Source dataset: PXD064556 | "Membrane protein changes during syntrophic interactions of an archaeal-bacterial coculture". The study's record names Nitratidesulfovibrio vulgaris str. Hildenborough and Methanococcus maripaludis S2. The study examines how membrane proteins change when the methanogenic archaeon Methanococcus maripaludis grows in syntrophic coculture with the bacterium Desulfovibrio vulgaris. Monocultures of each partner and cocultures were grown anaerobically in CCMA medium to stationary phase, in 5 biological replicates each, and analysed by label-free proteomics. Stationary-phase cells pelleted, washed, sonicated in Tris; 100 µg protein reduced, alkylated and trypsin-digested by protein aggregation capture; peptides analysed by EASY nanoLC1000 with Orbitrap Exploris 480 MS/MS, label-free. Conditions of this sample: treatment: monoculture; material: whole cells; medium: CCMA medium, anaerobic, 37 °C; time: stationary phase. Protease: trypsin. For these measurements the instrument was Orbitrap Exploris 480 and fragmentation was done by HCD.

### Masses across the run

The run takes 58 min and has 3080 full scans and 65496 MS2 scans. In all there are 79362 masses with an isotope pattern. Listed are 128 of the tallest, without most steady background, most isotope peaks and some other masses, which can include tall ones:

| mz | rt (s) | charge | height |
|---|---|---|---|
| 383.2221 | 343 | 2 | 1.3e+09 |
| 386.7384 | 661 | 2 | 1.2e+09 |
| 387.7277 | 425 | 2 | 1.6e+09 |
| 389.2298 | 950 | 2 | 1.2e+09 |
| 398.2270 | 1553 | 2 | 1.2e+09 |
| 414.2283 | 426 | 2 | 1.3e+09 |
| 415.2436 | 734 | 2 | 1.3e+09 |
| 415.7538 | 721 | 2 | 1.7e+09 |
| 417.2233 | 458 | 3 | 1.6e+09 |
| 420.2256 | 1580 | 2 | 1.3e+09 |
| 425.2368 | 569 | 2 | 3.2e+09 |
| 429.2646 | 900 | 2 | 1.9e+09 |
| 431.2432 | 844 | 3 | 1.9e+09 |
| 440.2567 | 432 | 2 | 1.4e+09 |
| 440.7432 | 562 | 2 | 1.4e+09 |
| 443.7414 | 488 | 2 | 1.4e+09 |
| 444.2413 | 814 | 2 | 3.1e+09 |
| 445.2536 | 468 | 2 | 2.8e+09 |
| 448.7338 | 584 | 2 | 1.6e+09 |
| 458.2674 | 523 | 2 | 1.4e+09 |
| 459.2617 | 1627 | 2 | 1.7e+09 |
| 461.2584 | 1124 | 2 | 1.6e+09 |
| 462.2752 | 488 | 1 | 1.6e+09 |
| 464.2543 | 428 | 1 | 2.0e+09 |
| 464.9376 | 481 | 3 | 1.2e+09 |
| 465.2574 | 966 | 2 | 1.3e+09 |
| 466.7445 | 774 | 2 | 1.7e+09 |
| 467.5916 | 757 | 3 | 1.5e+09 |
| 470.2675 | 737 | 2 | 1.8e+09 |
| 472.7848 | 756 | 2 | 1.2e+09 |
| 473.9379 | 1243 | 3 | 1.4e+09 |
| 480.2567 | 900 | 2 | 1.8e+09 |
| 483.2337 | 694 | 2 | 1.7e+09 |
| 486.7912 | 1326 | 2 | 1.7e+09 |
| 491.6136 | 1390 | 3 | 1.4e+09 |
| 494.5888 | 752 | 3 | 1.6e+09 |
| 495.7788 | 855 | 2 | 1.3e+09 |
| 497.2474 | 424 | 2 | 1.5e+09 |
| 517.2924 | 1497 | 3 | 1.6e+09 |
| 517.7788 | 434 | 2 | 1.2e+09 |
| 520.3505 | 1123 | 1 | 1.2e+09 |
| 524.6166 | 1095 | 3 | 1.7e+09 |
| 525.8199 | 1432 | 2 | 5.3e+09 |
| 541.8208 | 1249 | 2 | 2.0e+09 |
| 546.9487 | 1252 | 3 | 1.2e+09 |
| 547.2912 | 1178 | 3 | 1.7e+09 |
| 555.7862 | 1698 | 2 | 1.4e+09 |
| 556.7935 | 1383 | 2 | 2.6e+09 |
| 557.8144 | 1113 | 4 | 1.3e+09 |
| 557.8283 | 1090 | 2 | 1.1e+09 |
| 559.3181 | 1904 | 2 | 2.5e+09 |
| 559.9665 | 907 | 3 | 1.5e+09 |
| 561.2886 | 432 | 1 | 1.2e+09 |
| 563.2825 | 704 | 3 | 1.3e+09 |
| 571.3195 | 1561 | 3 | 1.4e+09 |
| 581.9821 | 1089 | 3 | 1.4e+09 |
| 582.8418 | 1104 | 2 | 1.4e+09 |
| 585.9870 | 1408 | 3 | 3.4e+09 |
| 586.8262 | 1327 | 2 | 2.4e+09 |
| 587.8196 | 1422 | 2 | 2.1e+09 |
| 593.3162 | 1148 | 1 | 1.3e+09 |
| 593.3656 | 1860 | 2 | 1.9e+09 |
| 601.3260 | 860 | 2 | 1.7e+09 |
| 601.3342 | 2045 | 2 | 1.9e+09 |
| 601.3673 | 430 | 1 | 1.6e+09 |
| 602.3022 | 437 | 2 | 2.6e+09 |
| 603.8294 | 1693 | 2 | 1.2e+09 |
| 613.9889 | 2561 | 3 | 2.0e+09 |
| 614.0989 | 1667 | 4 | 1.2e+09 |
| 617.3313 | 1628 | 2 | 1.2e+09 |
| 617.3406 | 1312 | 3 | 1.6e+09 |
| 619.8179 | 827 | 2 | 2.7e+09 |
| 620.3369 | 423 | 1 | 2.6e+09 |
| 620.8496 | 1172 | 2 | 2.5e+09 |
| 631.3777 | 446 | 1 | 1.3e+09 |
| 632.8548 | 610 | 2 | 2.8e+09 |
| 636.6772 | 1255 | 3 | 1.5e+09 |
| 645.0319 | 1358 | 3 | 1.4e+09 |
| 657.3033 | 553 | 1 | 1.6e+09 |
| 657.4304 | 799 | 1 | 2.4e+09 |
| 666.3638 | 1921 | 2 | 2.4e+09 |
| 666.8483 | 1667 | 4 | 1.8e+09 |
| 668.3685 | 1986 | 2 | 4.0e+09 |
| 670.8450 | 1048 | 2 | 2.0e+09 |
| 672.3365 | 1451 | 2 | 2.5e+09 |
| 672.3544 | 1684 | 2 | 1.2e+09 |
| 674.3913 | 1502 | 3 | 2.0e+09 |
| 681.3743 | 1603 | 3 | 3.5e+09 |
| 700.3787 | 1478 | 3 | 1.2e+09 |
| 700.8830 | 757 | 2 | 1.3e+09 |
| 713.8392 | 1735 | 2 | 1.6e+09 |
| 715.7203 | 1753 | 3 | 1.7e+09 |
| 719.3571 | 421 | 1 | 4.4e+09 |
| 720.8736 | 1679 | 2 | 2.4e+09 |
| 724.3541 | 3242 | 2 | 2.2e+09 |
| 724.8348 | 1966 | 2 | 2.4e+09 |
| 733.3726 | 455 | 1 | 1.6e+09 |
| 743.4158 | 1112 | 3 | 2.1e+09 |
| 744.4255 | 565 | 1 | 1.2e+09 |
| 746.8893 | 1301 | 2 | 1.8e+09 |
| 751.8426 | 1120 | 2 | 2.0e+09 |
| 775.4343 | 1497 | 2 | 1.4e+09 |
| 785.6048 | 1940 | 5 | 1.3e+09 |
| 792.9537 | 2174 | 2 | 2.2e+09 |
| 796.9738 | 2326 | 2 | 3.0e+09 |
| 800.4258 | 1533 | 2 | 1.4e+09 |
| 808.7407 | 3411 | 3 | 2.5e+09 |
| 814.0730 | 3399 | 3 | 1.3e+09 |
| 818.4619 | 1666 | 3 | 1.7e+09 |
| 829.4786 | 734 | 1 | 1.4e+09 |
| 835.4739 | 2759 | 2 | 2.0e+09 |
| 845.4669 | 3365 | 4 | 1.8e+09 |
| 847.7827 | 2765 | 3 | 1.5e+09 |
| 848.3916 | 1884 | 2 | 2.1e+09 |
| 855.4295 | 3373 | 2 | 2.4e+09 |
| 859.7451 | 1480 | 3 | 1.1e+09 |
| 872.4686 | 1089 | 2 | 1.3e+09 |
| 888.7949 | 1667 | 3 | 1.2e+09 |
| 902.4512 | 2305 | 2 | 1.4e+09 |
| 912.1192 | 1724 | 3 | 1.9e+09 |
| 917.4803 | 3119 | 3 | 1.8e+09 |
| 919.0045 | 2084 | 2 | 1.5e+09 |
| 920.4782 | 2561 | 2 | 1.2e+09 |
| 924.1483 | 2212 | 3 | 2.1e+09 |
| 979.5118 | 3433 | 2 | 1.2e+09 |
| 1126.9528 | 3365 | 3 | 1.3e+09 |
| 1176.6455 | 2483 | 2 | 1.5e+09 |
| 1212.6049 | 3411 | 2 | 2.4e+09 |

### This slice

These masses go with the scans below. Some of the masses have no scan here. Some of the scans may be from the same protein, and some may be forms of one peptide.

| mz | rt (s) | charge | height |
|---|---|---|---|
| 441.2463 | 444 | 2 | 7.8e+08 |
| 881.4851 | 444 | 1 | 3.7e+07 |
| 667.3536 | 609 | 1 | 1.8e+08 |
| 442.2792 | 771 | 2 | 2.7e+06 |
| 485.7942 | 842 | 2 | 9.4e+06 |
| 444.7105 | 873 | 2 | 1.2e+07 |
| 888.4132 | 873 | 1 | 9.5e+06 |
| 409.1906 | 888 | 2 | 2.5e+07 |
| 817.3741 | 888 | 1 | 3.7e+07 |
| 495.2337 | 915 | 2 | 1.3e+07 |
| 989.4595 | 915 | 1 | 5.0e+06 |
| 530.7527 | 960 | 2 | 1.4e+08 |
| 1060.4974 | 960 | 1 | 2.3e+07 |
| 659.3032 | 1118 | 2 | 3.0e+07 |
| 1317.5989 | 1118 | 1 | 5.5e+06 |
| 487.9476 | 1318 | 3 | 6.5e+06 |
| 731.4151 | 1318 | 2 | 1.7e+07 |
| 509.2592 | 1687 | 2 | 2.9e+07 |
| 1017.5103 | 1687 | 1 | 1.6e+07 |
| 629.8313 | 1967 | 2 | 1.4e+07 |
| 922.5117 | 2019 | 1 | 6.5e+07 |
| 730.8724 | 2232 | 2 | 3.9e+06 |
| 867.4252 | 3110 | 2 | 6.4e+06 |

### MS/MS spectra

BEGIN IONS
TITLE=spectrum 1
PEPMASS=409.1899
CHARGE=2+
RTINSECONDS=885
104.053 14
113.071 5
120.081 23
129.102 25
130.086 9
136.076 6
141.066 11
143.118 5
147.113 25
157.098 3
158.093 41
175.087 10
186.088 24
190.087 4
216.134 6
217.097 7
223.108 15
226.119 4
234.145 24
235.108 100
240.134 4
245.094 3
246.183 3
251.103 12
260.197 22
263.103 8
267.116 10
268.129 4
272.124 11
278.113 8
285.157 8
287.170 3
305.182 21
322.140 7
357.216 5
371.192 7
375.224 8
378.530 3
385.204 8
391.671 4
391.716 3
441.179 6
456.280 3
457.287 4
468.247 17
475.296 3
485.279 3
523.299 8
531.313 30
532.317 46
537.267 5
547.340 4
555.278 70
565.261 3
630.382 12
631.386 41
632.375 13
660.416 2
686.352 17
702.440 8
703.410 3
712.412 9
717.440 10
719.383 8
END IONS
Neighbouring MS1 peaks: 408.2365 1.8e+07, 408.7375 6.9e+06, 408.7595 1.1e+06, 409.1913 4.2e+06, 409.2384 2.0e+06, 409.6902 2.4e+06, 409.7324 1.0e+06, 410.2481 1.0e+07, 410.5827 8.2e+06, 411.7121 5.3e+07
Assignments:
147.113: y(1)
234.145: y(2)
305.182: y(3)
468.247: y(4)
555.278: y(5)
263.103: b(2)
129.102: y(1)-H2O
130.086: y(1)-NH3
216.134: y(2)-H2O
287.170: y(3)-H2O
537.267: y(5)-H2O
245.094: b(2)-H2O
235.108: a(2)
322.140: a(3)
120.081: imm. F
136.076: imm. Y
Potential peptides:
- DFSYASK - confident
Protein: Methyl-coenzyme M reductase subunit alpha (mcrA, Q6LWZ5)

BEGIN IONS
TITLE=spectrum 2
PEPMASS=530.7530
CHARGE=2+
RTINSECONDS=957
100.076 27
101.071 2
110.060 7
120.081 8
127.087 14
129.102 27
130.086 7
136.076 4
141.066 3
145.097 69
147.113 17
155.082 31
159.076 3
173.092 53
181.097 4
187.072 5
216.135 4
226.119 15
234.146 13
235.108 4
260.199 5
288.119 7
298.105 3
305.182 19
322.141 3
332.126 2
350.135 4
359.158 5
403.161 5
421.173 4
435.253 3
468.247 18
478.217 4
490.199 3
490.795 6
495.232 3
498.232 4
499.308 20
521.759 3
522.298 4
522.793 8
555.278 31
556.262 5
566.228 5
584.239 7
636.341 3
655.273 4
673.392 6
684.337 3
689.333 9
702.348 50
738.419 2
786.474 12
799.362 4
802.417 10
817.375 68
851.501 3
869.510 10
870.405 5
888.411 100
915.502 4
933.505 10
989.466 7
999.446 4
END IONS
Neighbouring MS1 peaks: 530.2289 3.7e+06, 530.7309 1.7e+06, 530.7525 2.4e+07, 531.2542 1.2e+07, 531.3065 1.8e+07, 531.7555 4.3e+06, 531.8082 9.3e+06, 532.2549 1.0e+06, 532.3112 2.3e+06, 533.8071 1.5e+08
Compared with scan 1, this peptide measures about 243.13 Da heavier. The peaks in common include scan 1's y(1), y(2), y(3), y(4) and y(5).
Assignments:
147.113: y(1)
234.146: y(2)
305.182: y(3)
468.247: y(4)
555.278: y(5)
702.348: y(6)
817.375: y(7)
888.411: y(8)
989.466: y(9)
495.232: y(9) 2+
173.092: b(2)
359.158: b(4)
129.102: y(1)-H2O
130.086: y(1)-NH3
684.337: y(6)-H2O
799.362: y(7)-H2O
870.405: y(8)-H2O
155.082: b(2)-H2O
226.119: b(3)-H2O
145.097: a(2)
216.135: a(3)
141.066: internal AS-H2O
159.076: internal AS
187.072: internal AD
235.108: internal FS
288.119: internal TAD
322.141: internal SYA
332.126: internal DFS-H2O
350.135: internal DFS
421.173: internal ADFS
120.081: imm. F
136.076: imm. Y
Potential peptides:
- ATADFSYASK - confident
Protein: Methyl-coenzyme M reductase subunit alpha (mcrA, Q6LWZ5)

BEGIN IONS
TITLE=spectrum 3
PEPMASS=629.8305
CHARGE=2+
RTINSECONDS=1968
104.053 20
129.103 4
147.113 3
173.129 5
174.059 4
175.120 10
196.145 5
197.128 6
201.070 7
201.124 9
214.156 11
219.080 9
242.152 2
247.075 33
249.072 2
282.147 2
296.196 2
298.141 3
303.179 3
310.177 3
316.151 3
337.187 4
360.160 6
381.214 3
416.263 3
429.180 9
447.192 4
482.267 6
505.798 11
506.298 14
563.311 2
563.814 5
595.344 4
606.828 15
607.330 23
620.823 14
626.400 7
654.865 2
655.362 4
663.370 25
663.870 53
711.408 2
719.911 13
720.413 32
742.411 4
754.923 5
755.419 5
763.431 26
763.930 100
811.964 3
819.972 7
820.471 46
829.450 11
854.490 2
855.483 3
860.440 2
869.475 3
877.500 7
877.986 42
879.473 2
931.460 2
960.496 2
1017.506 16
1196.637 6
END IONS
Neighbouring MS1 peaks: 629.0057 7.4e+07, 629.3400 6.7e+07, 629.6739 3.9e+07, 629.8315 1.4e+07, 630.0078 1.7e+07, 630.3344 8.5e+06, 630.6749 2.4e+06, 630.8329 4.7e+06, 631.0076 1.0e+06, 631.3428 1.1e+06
Assignments:
147.113: y(1)
310.177: y(2)
381.214: y(3)
482.267: y(4)
595.344: y(5)
742.411: y(6)
829.450: y(7)
960.496: y(8)
1017.506: y(9)
242.152: b(2)
129.103: y(1)-H2O
282.147: b(3)-NH3
860.440: b(8)-H2O
931.460: b(9)-H2O
214.156: a(2)
620.823: precursor-H2O 2+
104.053: imm. M
Potential peptides:
- QIGMSFITAYK - confident
Protein: Methyl-coenzyme M reductase subunit alpha (mcrA, Q6LWZ5)

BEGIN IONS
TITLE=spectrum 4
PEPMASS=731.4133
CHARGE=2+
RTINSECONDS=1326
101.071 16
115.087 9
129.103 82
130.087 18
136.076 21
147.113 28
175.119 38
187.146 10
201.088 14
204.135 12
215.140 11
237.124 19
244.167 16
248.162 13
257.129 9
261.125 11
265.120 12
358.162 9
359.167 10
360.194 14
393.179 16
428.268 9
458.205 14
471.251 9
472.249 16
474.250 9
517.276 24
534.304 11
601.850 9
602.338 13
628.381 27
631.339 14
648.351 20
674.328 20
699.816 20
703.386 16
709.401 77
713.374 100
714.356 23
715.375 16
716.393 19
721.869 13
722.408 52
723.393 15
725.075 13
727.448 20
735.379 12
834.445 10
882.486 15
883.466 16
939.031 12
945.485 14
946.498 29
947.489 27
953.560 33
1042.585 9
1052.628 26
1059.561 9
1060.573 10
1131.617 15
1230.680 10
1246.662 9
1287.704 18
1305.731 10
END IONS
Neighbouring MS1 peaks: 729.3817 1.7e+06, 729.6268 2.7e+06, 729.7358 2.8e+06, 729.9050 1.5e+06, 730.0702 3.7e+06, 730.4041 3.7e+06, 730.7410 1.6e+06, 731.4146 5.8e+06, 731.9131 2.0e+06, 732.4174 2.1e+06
Assignments:
175.119: y(1)
628.381: y(6)
727.448: y(7)
265.120: b(2)
393.179: b(3)
735.379: b(6)
834.445: b(7)
1131.617: b(10)
1230.680: b(11)
1287.704: b(12)
953.560: y(9)-NH3
1052.628: y(10)-NH3
237.124: a(2)
722.408: precursor-H2O 2+
101.071: imm. Q
136.076: imm. Y
Potential peptides:
- TYQVSRVPSLVGR - confident
Protein: Methyl-coenzyme M reductase subunit alpha (mcrA, Q6LWZ5)

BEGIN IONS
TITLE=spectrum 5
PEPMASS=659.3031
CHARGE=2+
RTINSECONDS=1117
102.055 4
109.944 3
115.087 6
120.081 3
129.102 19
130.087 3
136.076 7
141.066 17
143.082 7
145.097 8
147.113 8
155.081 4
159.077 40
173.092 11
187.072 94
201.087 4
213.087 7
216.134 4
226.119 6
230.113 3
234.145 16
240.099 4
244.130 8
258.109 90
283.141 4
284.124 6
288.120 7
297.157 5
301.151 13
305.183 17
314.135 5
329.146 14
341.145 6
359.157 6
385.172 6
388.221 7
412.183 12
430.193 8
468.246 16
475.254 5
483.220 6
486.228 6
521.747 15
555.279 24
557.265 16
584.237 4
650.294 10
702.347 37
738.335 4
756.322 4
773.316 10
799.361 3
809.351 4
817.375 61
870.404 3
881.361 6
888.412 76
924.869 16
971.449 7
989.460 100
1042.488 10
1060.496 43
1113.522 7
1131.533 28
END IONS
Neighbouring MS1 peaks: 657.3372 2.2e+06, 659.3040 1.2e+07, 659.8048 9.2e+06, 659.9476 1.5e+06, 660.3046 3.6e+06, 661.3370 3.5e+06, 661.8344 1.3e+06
Compared with scan 2, the neutral mass is about 257.10 Da heavier. The peaks in common include that scan's y(2), y(3), y(4), y(5), y(6), y(7), y(8) and y(9). Shifted by that mass: that scan's b(2) to 430.193 (b(5) here).
Assignments:
147.113: y(1)
234.145: y(2)
305.183: y(3)
468.246: y(4)
555.279: y(5)
702.347: y(6)
817.375: y(7)
888.412: y(8)
989.460: y(9)
1060.496: y(10)
1131.533: y(11)
187.072: b(2)
258.109: b(3)
329.146: b(4)
430.193: b(5)
129.102: y(1)-H2O
130.087: y(1)-NH3
216.134: y(2)-H2O
799.361: y(7)-H2O
870.404: y(8)-H2O
971.449: y(9)-H2O
486.228: y(9)-H2O 2+
1042.488: y(10)-H2O
521.747: y(10)-H2O 2+
1113.522: y(11)-H2O
557.265: y(11)-H2O 2+
240.099: b(3)-H2O
412.183: b(5)-H2O
483.220: b(6)-H2O
159.077: a(2)
230.113: a(3)
301.151: a(4)
650.294: precursor-H2O 2+
115.087: internal AA-CO
143.082: internal AA
145.097: internal AT-CO
155.081: internal AT-H2O
173.092: internal AT
201.087: internal EA
226.119: internal AAT-H2O
244.130: internal AAT
288.120: internal TAD
359.157: internal ATAD
102.055: imm. E
120.081: imm. F
136.076: imm. Y
Potential peptides:
- GEAATADFSYASK - confident
Protein: Methyl-coenzyme M reductase subunit alpha (mcrA, Q6LWZ5)

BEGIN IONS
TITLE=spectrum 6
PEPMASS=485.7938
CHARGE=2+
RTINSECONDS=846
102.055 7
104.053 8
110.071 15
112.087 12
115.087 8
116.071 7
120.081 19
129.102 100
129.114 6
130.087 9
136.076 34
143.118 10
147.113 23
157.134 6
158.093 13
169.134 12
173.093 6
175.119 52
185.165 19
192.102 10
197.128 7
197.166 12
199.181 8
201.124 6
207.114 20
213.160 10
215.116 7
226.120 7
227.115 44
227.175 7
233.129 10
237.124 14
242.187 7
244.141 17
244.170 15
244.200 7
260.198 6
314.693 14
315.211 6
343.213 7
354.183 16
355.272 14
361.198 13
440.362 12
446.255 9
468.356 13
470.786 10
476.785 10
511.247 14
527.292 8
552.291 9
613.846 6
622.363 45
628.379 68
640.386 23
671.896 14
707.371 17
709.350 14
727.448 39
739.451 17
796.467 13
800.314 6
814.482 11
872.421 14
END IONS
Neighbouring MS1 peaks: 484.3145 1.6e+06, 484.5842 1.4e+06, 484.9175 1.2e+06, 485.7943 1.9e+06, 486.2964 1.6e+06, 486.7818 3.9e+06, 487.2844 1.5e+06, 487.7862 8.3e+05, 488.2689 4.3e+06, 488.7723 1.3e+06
Against scan 4, the neutral mass is about 491.24 Da lighter. Recurring here: scan 4's y(1), y(6) and y(7). Shifted by that mass: scan 4's b(6) to 244.141 (b(2) here), b(7) to 343.213 (b(3) here), b(10) to 640.386 (b(6) here), b(11) to 739.451 (b(7) here), b(12) to 796.467 (b(8) here).
Assignments:
175.119: y(1)
628.379: y(6)
314.693: y(6) 2+
727.448: y(7)
244.141: b(2)
343.213: b(3)
527.292: b(5)
640.386: b(6)
739.451: b(7)
796.467: b(8)
158.093: y(1)-NH3
215.116: y(2)-NH3
227.115: b(2)-NH3
622.363: b(6)-H2O
315.211: a(3)
476.785: precursor-H2O 2+
112.087: imm. R-NH3
129.114: imm. R
Potential peptides:
- SRVPSLVGR - confident
Protein: Methyl-coenzyme M reductase subunit alpha (mcrA, Q6LWZ5)

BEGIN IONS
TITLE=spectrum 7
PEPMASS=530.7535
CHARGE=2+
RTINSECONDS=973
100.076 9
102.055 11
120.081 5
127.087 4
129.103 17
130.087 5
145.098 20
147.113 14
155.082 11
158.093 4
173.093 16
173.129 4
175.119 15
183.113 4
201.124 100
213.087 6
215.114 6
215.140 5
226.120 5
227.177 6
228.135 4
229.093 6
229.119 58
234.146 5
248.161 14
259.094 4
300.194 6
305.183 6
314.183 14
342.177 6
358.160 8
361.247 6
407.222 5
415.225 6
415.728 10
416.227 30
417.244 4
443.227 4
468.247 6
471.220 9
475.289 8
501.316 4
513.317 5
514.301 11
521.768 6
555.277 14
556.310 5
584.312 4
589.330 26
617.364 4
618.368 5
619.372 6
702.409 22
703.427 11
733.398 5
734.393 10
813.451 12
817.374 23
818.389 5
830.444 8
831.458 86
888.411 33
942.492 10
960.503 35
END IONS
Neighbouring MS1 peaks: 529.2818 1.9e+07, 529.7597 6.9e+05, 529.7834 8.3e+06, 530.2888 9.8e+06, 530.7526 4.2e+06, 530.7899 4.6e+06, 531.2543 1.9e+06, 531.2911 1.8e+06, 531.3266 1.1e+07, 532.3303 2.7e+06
The same precursor as scan 2 and at about the same time. Shared peaks include scan 2's b(2), y(1), y(2), y(3), y(4), y(5), y(7) and y(8).
Assignments:
147.113: y(1)
234.146: y(2)
305.183: y(3)
468.247: y(4)
555.277: y(5)
817.374: y(7)
888.411: y(8)
173.093: b(2)
129.103: y(1)-H2O
130.087: y(1)-NH3
155.082: b(2)-H2O
226.120: b(3)-H2O
145.098: a(2)
120.081: imm. F
Potential peptides:
- ATADFSYASK - confident
Protein: Methyl-coenzyme M reductase subunit alpha (mcrA, Q6LWZ5)

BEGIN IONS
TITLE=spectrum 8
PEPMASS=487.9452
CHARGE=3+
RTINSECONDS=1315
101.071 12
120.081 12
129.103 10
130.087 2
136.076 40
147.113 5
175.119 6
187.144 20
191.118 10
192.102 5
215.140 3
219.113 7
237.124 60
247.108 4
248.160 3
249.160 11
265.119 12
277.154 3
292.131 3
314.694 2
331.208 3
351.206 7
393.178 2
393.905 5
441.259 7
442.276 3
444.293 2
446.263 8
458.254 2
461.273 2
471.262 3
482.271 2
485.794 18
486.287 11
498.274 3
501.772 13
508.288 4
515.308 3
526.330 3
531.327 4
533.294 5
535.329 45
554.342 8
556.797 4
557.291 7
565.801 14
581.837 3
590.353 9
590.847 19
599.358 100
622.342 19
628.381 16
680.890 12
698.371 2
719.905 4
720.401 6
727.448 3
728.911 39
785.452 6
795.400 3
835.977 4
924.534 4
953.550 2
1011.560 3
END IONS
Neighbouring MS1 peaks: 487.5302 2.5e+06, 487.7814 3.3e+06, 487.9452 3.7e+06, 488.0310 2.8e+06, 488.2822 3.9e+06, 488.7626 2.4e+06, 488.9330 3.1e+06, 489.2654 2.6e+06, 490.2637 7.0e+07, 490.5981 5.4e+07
Same neutral mass as scan 4, in a different charge state and at about the same time. Recurring here: scan 4's b(2), b(3), y(1), y(6) and y(7).
Assignments:
175.119: y(1)
331.208: y(3)
444.293: y(4)
531.327: y(5)
628.381: y(6)
314.694: y(6) 2+
727.448: y(7)
442.276: y(8) 2+
485.794: y(9) 2+
535.329: y(10) 2+
599.358: y(11) 2+
680.890: y(12) 2+
265.119: b(2)
393.178: b(3)
953.550: y(9)-NH3
590.353: y(11)-H2O 2+
590.847: y(11)-NH3 2+
247.108: b(2)-H2O
237.124: a(2)
482.271: precursor-NH3 3+
292.131: internal YQ
101.071: imm. Q
136.076: imm. Y
Potential peptides:
- TYQVSRVPSLVGR - confident
Protein: Methyl-coenzyme M reductase subunit alpha (mcrA, Q6LWZ5)

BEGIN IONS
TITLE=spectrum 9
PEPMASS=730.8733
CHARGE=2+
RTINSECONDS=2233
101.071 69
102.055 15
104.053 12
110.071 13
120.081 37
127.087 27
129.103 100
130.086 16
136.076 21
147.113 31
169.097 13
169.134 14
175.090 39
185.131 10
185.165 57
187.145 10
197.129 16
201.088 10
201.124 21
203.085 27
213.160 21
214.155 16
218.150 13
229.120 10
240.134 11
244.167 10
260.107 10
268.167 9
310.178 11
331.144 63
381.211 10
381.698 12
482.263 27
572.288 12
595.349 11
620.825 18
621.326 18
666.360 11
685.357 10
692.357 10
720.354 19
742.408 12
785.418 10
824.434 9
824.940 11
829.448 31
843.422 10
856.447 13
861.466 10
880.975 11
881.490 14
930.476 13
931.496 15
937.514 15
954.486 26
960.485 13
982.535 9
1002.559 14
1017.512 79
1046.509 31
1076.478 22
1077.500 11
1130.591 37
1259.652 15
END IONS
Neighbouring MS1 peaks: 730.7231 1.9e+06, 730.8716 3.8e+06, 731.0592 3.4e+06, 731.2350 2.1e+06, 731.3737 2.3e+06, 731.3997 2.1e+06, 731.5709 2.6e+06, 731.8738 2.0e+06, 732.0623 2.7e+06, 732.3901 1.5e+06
Compared with scan 3, the neutral mass is about 202.09 Da heavier. Shared peaks include scan 3's y(2), y(3), y(4), y(5), y(6), y(7), y(8) and y(9).
Assignments:
147.113: y(1)
310.178: y(2)
381.211: y(3)
482.263: y(4)
595.349: y(5)
742.408: y(6)
829.448: y(7)
960.485: y(8)
1017.512: y(9)
1130.591: y(10)
203.085: b(2)
331.144: b(3)
129.103: y(1)-H2O
130.086: y(1)-NH3
620.825: y(11)-H2O 2+
621.326: y(11)-NH3 2+
175.090: a(2)
101.071: imm. Q
104.053: imm. M
120.081: imm. F
136.076: imm. Y
Potential peptides:
- AMQIGMSFITAYK - confident
Protein: Methyl-coenzyme M reductase subunit alpha (mcrA, Q6LWZ5)

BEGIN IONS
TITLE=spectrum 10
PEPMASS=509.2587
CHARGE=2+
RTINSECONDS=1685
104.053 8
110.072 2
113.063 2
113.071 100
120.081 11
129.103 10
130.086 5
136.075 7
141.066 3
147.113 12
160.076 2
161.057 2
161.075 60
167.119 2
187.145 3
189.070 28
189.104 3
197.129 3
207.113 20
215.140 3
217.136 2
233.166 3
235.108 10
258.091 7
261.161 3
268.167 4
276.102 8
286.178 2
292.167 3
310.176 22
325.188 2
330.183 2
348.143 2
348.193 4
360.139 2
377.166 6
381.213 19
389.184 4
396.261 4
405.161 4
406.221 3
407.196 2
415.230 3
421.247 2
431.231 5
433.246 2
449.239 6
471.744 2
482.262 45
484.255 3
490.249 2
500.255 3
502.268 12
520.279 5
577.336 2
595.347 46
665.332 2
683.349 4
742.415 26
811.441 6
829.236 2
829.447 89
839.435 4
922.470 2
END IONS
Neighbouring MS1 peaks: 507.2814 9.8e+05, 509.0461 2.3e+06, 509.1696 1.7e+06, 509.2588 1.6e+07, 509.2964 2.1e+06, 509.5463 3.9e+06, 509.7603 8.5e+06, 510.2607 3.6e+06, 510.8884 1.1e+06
Relative to scan 3, the neutral mass is about 241.14 Da lighter. The peaks in common include scan 3's y(1), y(2), y(3), y(4), y(5), y(6) and y(7).
Assignments:
147.113: y(1)
310.176: y(2)
381.213: y(3)
482.262: y(4)
595.347: y(5)
742.415: y(6)
829.447: y(7)
415.230: y(7) 2+
189.070: b(2)
276.102: b(3)
129.103: y(1)-H2O
130.086: y(1)-NH3
292.167: y(2)-H2O
577.336: y(5)-H2O
811.441: y(7)-H2O
406.221: y(7)-H2O 2+
471.744: y(8)-H2O 2+
258.091: b(3)-H2O
405.161: b(4)-H2O
161.075: a(2)
500.255: precursor-H2O 2+
187.145: internal IT-CO
197.129: internal IT-H2O
207.113: internal SF-CO
215.140: internal IT
233.166: internal FI-CO
235.108: internal SF
261.161: internal FI
268.167: internal ITA-H2O
286.178: internal ITA
330.183: internal SFI-H2O
348.193: internal SFI
433.246: internal FITA
449.239: internal SFIT
104.053: imm. M
120.081: imm. F
136.075: imm. Y
Potential peptides:
- GMSFITAYK - confident
Protein: Methyl-coenzyme M reductase subunit alpha (mcrA, Q6LWZ5)

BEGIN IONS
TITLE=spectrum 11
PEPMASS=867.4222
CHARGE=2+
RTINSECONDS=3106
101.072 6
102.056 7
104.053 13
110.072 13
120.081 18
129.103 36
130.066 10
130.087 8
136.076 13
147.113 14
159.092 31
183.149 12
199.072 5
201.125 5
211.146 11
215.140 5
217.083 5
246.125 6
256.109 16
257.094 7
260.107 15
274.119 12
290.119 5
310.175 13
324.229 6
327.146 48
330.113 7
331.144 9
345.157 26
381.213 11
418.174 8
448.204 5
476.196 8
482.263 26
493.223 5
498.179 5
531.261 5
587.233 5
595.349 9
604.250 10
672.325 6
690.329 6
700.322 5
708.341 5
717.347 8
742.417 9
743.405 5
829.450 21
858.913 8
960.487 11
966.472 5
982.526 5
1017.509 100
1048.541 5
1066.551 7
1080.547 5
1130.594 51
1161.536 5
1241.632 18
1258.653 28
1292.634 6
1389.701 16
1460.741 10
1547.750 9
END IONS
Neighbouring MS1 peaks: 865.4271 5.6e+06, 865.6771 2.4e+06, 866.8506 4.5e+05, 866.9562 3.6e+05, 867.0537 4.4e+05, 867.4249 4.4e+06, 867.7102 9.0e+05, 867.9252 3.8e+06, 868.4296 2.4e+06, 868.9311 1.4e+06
Compared with scan 9, this peptide measures about 273.10 Da heavier. Shared peaks include scan 9's y(3), y(4), y(5), y(6), y(7), y(8), y(9) and y(10). Moved by the same mass: scan 9's b(3) to 604.250 (b(5) here).
Assignments:
147.113: y(1)
310.175: y(2)
381.213: y(3)
482.263: y(4)
595.349: y(5)
742.417: y(6)
829.450: y(7)
960.487: y(8)
1017.509: y(9)
1130.594: y(10)
1258.653: y(11)
1389.701: y(12)
1460.741: y(13)
1547.750: y(14)
274.119: b(2)
345.157: b(3)
476.196: b(4)
604.250: b(5)
717.347: b(6)
129.103: y(1)-H2O
130.087: y(1)-NH3
1241.632: y(11)-NH3
256.109: b(2)-H2O
327.146: b(3)-H2O
587.233: b(5)-NH3
700.322: b(6)-NH3
246.125: a(2)
448.204: a(4)
858.913: precursor-NH3 2+
215.140: internal IT
260.107: internal MQ
290.119: internal SAM
331.144: internal AMQ
418.174: internal SAMQ
101.072: imm. Q
104.053: imm. M
120.081: imm. F
136.076: imm. Y
159.092: imm. W
Potential peptides:
- WSAMQIGMSFITAYK - confident
Protein: Methyl-coenzyme M reductase subunit alpha (mcrA, Q6LWZ5)

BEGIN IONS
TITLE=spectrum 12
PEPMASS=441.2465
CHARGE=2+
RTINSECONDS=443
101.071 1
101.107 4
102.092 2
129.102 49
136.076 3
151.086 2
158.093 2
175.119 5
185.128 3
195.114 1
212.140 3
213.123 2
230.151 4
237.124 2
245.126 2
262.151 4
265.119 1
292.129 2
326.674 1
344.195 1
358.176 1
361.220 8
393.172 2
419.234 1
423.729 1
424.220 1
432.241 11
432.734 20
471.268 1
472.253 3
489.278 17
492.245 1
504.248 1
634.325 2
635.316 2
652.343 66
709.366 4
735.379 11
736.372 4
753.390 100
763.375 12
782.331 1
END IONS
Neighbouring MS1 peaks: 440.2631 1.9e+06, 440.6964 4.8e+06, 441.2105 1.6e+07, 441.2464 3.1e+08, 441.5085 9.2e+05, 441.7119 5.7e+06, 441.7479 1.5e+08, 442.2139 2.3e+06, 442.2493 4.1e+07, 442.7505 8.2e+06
Assignments:
175.119: y(1)
262.151: y(2)
361.220: y(3)
489.278: y(4)
652.343: y(5)
326.674: y(5) 2+
753.390: y(6)
230.151: b(2)
158.093: y(1)-NH3
245.126: y(2)-NH3
344.195: y(3)-NH3
471.268: y(4)-H2O
472.253: y(4)-NH3
635.316: y(5)-NH3
735.379: y(6)-H2O
212.140: b(2)-H2O
213.123: b(2)-NH3
504.248: b(4)-NH3
101.107: a(1)
432.241: precursor-H2O 2+
432.734: precursor-NH3 2+
237.124: internal TY-CO
265.119: internal TY
292.129: internal YQ
492.245: internal TYQV
101.071: imm. Q
136.076: imm. Y
Potential peptides:
- KTYQVSR - confident
Protein: Methyl-coenzyme M reductase subunit alpha (mcrA, Q6LWZ5)

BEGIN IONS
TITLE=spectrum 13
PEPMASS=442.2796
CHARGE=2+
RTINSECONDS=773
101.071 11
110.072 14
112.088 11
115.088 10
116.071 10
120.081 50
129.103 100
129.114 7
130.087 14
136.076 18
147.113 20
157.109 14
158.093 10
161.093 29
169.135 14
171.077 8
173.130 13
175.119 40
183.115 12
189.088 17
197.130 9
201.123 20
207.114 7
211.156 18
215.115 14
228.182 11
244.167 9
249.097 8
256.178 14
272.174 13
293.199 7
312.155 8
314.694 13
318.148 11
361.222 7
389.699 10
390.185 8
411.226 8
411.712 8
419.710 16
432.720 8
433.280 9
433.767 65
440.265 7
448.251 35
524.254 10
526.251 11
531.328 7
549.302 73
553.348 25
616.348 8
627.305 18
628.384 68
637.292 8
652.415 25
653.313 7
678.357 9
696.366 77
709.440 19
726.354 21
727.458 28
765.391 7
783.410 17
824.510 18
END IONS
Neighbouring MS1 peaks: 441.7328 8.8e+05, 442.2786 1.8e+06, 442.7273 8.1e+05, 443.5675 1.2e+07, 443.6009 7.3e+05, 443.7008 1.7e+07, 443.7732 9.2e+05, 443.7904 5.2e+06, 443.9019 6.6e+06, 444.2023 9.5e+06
Against scan 6, the neutral mass is about 87.03 Da lighter. The peaks in common include scan 6's y(1), y(6), y(6) 2+ and y(7). Shifted by that mass: scan 6's b(3) to 256.178 (b(2) here), b(5) to 440.265 (b(4) here), b(6) to 553.348 (b(5) here), b(7) to 652.415 (b(6) here), b(8) to 709.440 (b(7) here).
Assignments:
175.119: y(1)
531.328: y(5)
628.384: y(6)
314.694: y(6) 2+
727.458: y(7)
256.178: b(2)
440.265: b(4)
553.348: b(5)
652.415: b(6)
709.440: b(7)
157.109: y(1)-H2O
158.093: y(1)-NH3
215.115: y(2)-NH3
129.114: a(1)
228.182: a(2)
433.280: precursor-H2O 2+
433.767: precursor-NH3 2+
112.088: imm. R-NH3
Potential peptides:
- RVPSLVGR - confident
Protein: Methyl-coenzyme M reductase subunit alpha (mcrA, Q6LWZ5)

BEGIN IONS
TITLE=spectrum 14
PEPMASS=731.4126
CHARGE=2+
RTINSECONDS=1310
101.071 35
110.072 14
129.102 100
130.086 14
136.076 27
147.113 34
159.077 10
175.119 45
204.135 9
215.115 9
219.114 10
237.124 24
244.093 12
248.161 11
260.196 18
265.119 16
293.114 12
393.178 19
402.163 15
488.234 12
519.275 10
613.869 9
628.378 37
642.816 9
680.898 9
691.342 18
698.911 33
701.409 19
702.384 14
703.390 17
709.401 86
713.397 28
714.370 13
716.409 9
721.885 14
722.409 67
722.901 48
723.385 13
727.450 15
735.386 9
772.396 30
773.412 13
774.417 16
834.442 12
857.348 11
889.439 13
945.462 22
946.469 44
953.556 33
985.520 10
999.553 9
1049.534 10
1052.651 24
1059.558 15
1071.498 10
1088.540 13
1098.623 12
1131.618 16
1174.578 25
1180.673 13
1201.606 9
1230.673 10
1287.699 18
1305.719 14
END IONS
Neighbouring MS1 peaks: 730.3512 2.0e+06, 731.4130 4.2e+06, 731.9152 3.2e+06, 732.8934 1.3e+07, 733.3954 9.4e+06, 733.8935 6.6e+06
Same precursor as scan 4 and at about the same time. Recurring here: that scan's b(6), b(7), b(10), b(11), b(12), y(1), y(6) and y(7).
Assignments:
175.119: y(1)
628.378: y(6)
727.450: y(7)
680.898: y(12) 2+
265.119: b(2)
393.178: b(3)
735.386: b(6)
834.442: b(7)
1131.618: b(10)
1230.673: b(11)
1287.699: b(12)
215.115: y(2)-NH3
953.556: y(9)-NH3
1180.673: y(11)-NH3
237.124: a(2)
722.409: precursor-H2O 2+
722.901: precursor-NH3 2+
101.071: imm. Q
136.076: imm. Y
Potential peptides:
- TYQVSRVPSLVGR - confident
Protein: Methyl-coenzyme M reductase subunit alpha (mcrA, Q6LWZ5)

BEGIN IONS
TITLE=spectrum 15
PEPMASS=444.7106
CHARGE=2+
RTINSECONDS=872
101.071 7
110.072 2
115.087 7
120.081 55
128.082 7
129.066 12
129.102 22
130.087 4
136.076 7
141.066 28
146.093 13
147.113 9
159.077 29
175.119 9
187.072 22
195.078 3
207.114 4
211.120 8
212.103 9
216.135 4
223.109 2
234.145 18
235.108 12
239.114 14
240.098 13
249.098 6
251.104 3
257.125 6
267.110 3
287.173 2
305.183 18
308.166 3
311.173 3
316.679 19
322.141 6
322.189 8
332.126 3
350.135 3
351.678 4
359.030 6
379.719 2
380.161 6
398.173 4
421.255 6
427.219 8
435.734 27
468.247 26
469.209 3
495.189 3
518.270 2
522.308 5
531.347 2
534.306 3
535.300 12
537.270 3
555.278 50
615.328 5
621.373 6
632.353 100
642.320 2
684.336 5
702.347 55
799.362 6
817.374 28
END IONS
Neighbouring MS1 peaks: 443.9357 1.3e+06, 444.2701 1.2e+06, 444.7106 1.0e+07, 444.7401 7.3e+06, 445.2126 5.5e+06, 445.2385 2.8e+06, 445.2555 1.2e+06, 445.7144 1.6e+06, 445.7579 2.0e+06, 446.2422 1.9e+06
Against scan 1, the neutral mass is about 71.04 Da heavier. Recurring here: scan 1's y(1), y(2), y(3), y(4) and y(5).
Assignments:
147.113: y(1)
234.145: y(2)
305.183: y(3)
468.247: y(4)
555.278: y(5)
702.347: y(6)
351.678: y(6) 2+
817.374: y(7)
187.072: b(2)
129.102: y(1)-H2O
130.087: y(1)-NH3
216.135: y(2)-H2O
287.173: y(3)-H2O
537.270: y(5)-H2O
684.336: y(6)-H2O
799.362: y(7)-H2O
159.077: a(2)
207.114: internal FS-CO
223.109: internal SY-CO
235.108: internal FS
251.104: internal SY
322.141: internal SYA
332.126: internal DFS-H2O
350.135: internal DFS
380.161: internal FSY-H2O
398.173: internal FSY
469.209: internal FSYA
120.081: imm. F
136.076: imm. Y
Potential peptides:
- ADFSYASK - confident
Protein: Methyl-coenzyme M reductase subunit alpha (mcrA, Q6LWZ5)

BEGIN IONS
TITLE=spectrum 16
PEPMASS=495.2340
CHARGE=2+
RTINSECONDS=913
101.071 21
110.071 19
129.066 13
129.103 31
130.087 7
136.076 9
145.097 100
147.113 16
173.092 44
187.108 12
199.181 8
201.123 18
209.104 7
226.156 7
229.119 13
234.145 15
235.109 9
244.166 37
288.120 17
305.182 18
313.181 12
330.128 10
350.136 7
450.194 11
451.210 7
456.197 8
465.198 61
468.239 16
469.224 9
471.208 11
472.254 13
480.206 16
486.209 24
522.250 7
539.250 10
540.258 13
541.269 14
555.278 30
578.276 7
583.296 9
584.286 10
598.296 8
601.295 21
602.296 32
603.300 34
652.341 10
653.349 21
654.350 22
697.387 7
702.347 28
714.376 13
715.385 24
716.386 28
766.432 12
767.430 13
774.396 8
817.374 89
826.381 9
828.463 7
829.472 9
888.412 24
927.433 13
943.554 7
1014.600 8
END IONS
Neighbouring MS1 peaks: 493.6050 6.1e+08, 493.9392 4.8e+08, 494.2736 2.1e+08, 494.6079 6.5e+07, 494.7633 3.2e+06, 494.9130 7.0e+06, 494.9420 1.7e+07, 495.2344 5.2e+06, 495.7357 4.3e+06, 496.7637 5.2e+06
Against scan 2, the neutral mass is about 71.04 Da lighter. Shared peaks include that scan's y(1), y(2), y(3), y(5), y(6), y(7) and y(8). Shifted by that mass: scan 2's b(4) to 288.120 (b(3) here).
Assignments:
147.113: y(1)
234.145: y(2)
305.182: y(3)
555.278: y(5)
702.347: y(6)
817.374: y(7)
888.412: y(8)
173.092: b(2)
288.120: b(3)
129.103: y(1)-H2O
130.087: y(1)-NH3
145.097: a(2)
350.136: internal DFS
136.076: imm. Y
Potential peptides:
- TADFSYASK - confident
Protein: Methyl-coenzyme M reductase subunit alpha (mcrA, Q6LWZ5)

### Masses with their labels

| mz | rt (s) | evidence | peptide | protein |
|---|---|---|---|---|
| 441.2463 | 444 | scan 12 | KTYQVSR | mcrA |
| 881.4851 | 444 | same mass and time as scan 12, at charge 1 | KTYQVSR | mcrA |
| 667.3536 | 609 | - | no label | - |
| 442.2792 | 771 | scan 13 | RVPSLVGR | mcrA |
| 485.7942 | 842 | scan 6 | SRVPSLVGR | mcrA |
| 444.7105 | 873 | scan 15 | ADFSYASK | mcrA |
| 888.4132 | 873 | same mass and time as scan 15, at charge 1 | ADFSYASK | mcrA |
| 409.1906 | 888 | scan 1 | DFSYASK | mcrA |
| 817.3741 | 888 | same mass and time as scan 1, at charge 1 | DFSYASK | mcrA |
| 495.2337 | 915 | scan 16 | TADFSYASK | mcrA |
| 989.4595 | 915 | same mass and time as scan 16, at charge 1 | TADFSYASK | mcrA |
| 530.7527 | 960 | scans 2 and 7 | ATADFSYASK | mcrA |
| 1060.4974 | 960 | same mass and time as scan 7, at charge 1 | ATADFSYASK | mcrA |
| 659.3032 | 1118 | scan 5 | GEAATADFSYASK | mcrA |
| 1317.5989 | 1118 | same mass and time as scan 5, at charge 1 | GEAATADFSYASK | mcrA |
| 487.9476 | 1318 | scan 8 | TYQVSRVPSLVGR | mcrA |
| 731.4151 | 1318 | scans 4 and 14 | TYQVSRVPSLVGR | mcrA |
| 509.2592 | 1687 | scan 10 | GMSFITAYK | mcrA |
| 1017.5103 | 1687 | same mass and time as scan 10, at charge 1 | GMSFITAYK | mcrA |
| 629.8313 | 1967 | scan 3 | QIGMSFITAYK | mcrA |
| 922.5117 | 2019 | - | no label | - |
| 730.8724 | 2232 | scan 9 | AMQIGMSFITAYK | mcrA |
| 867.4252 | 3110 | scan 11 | WSAMQIGMSFITAYK | mcrA |

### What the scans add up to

- Scans 1, 2, 3, 4, 5, 6, 7, 8, 9, 10, 11, 12, 13, 14, 15 and 16: 13 peptides of Methyl-coenzyme M reductase subunit alpha (mcrA, Q6LWZ5). These scans cover residues 207-220, 230-244 and 248-260 of its 553 residues.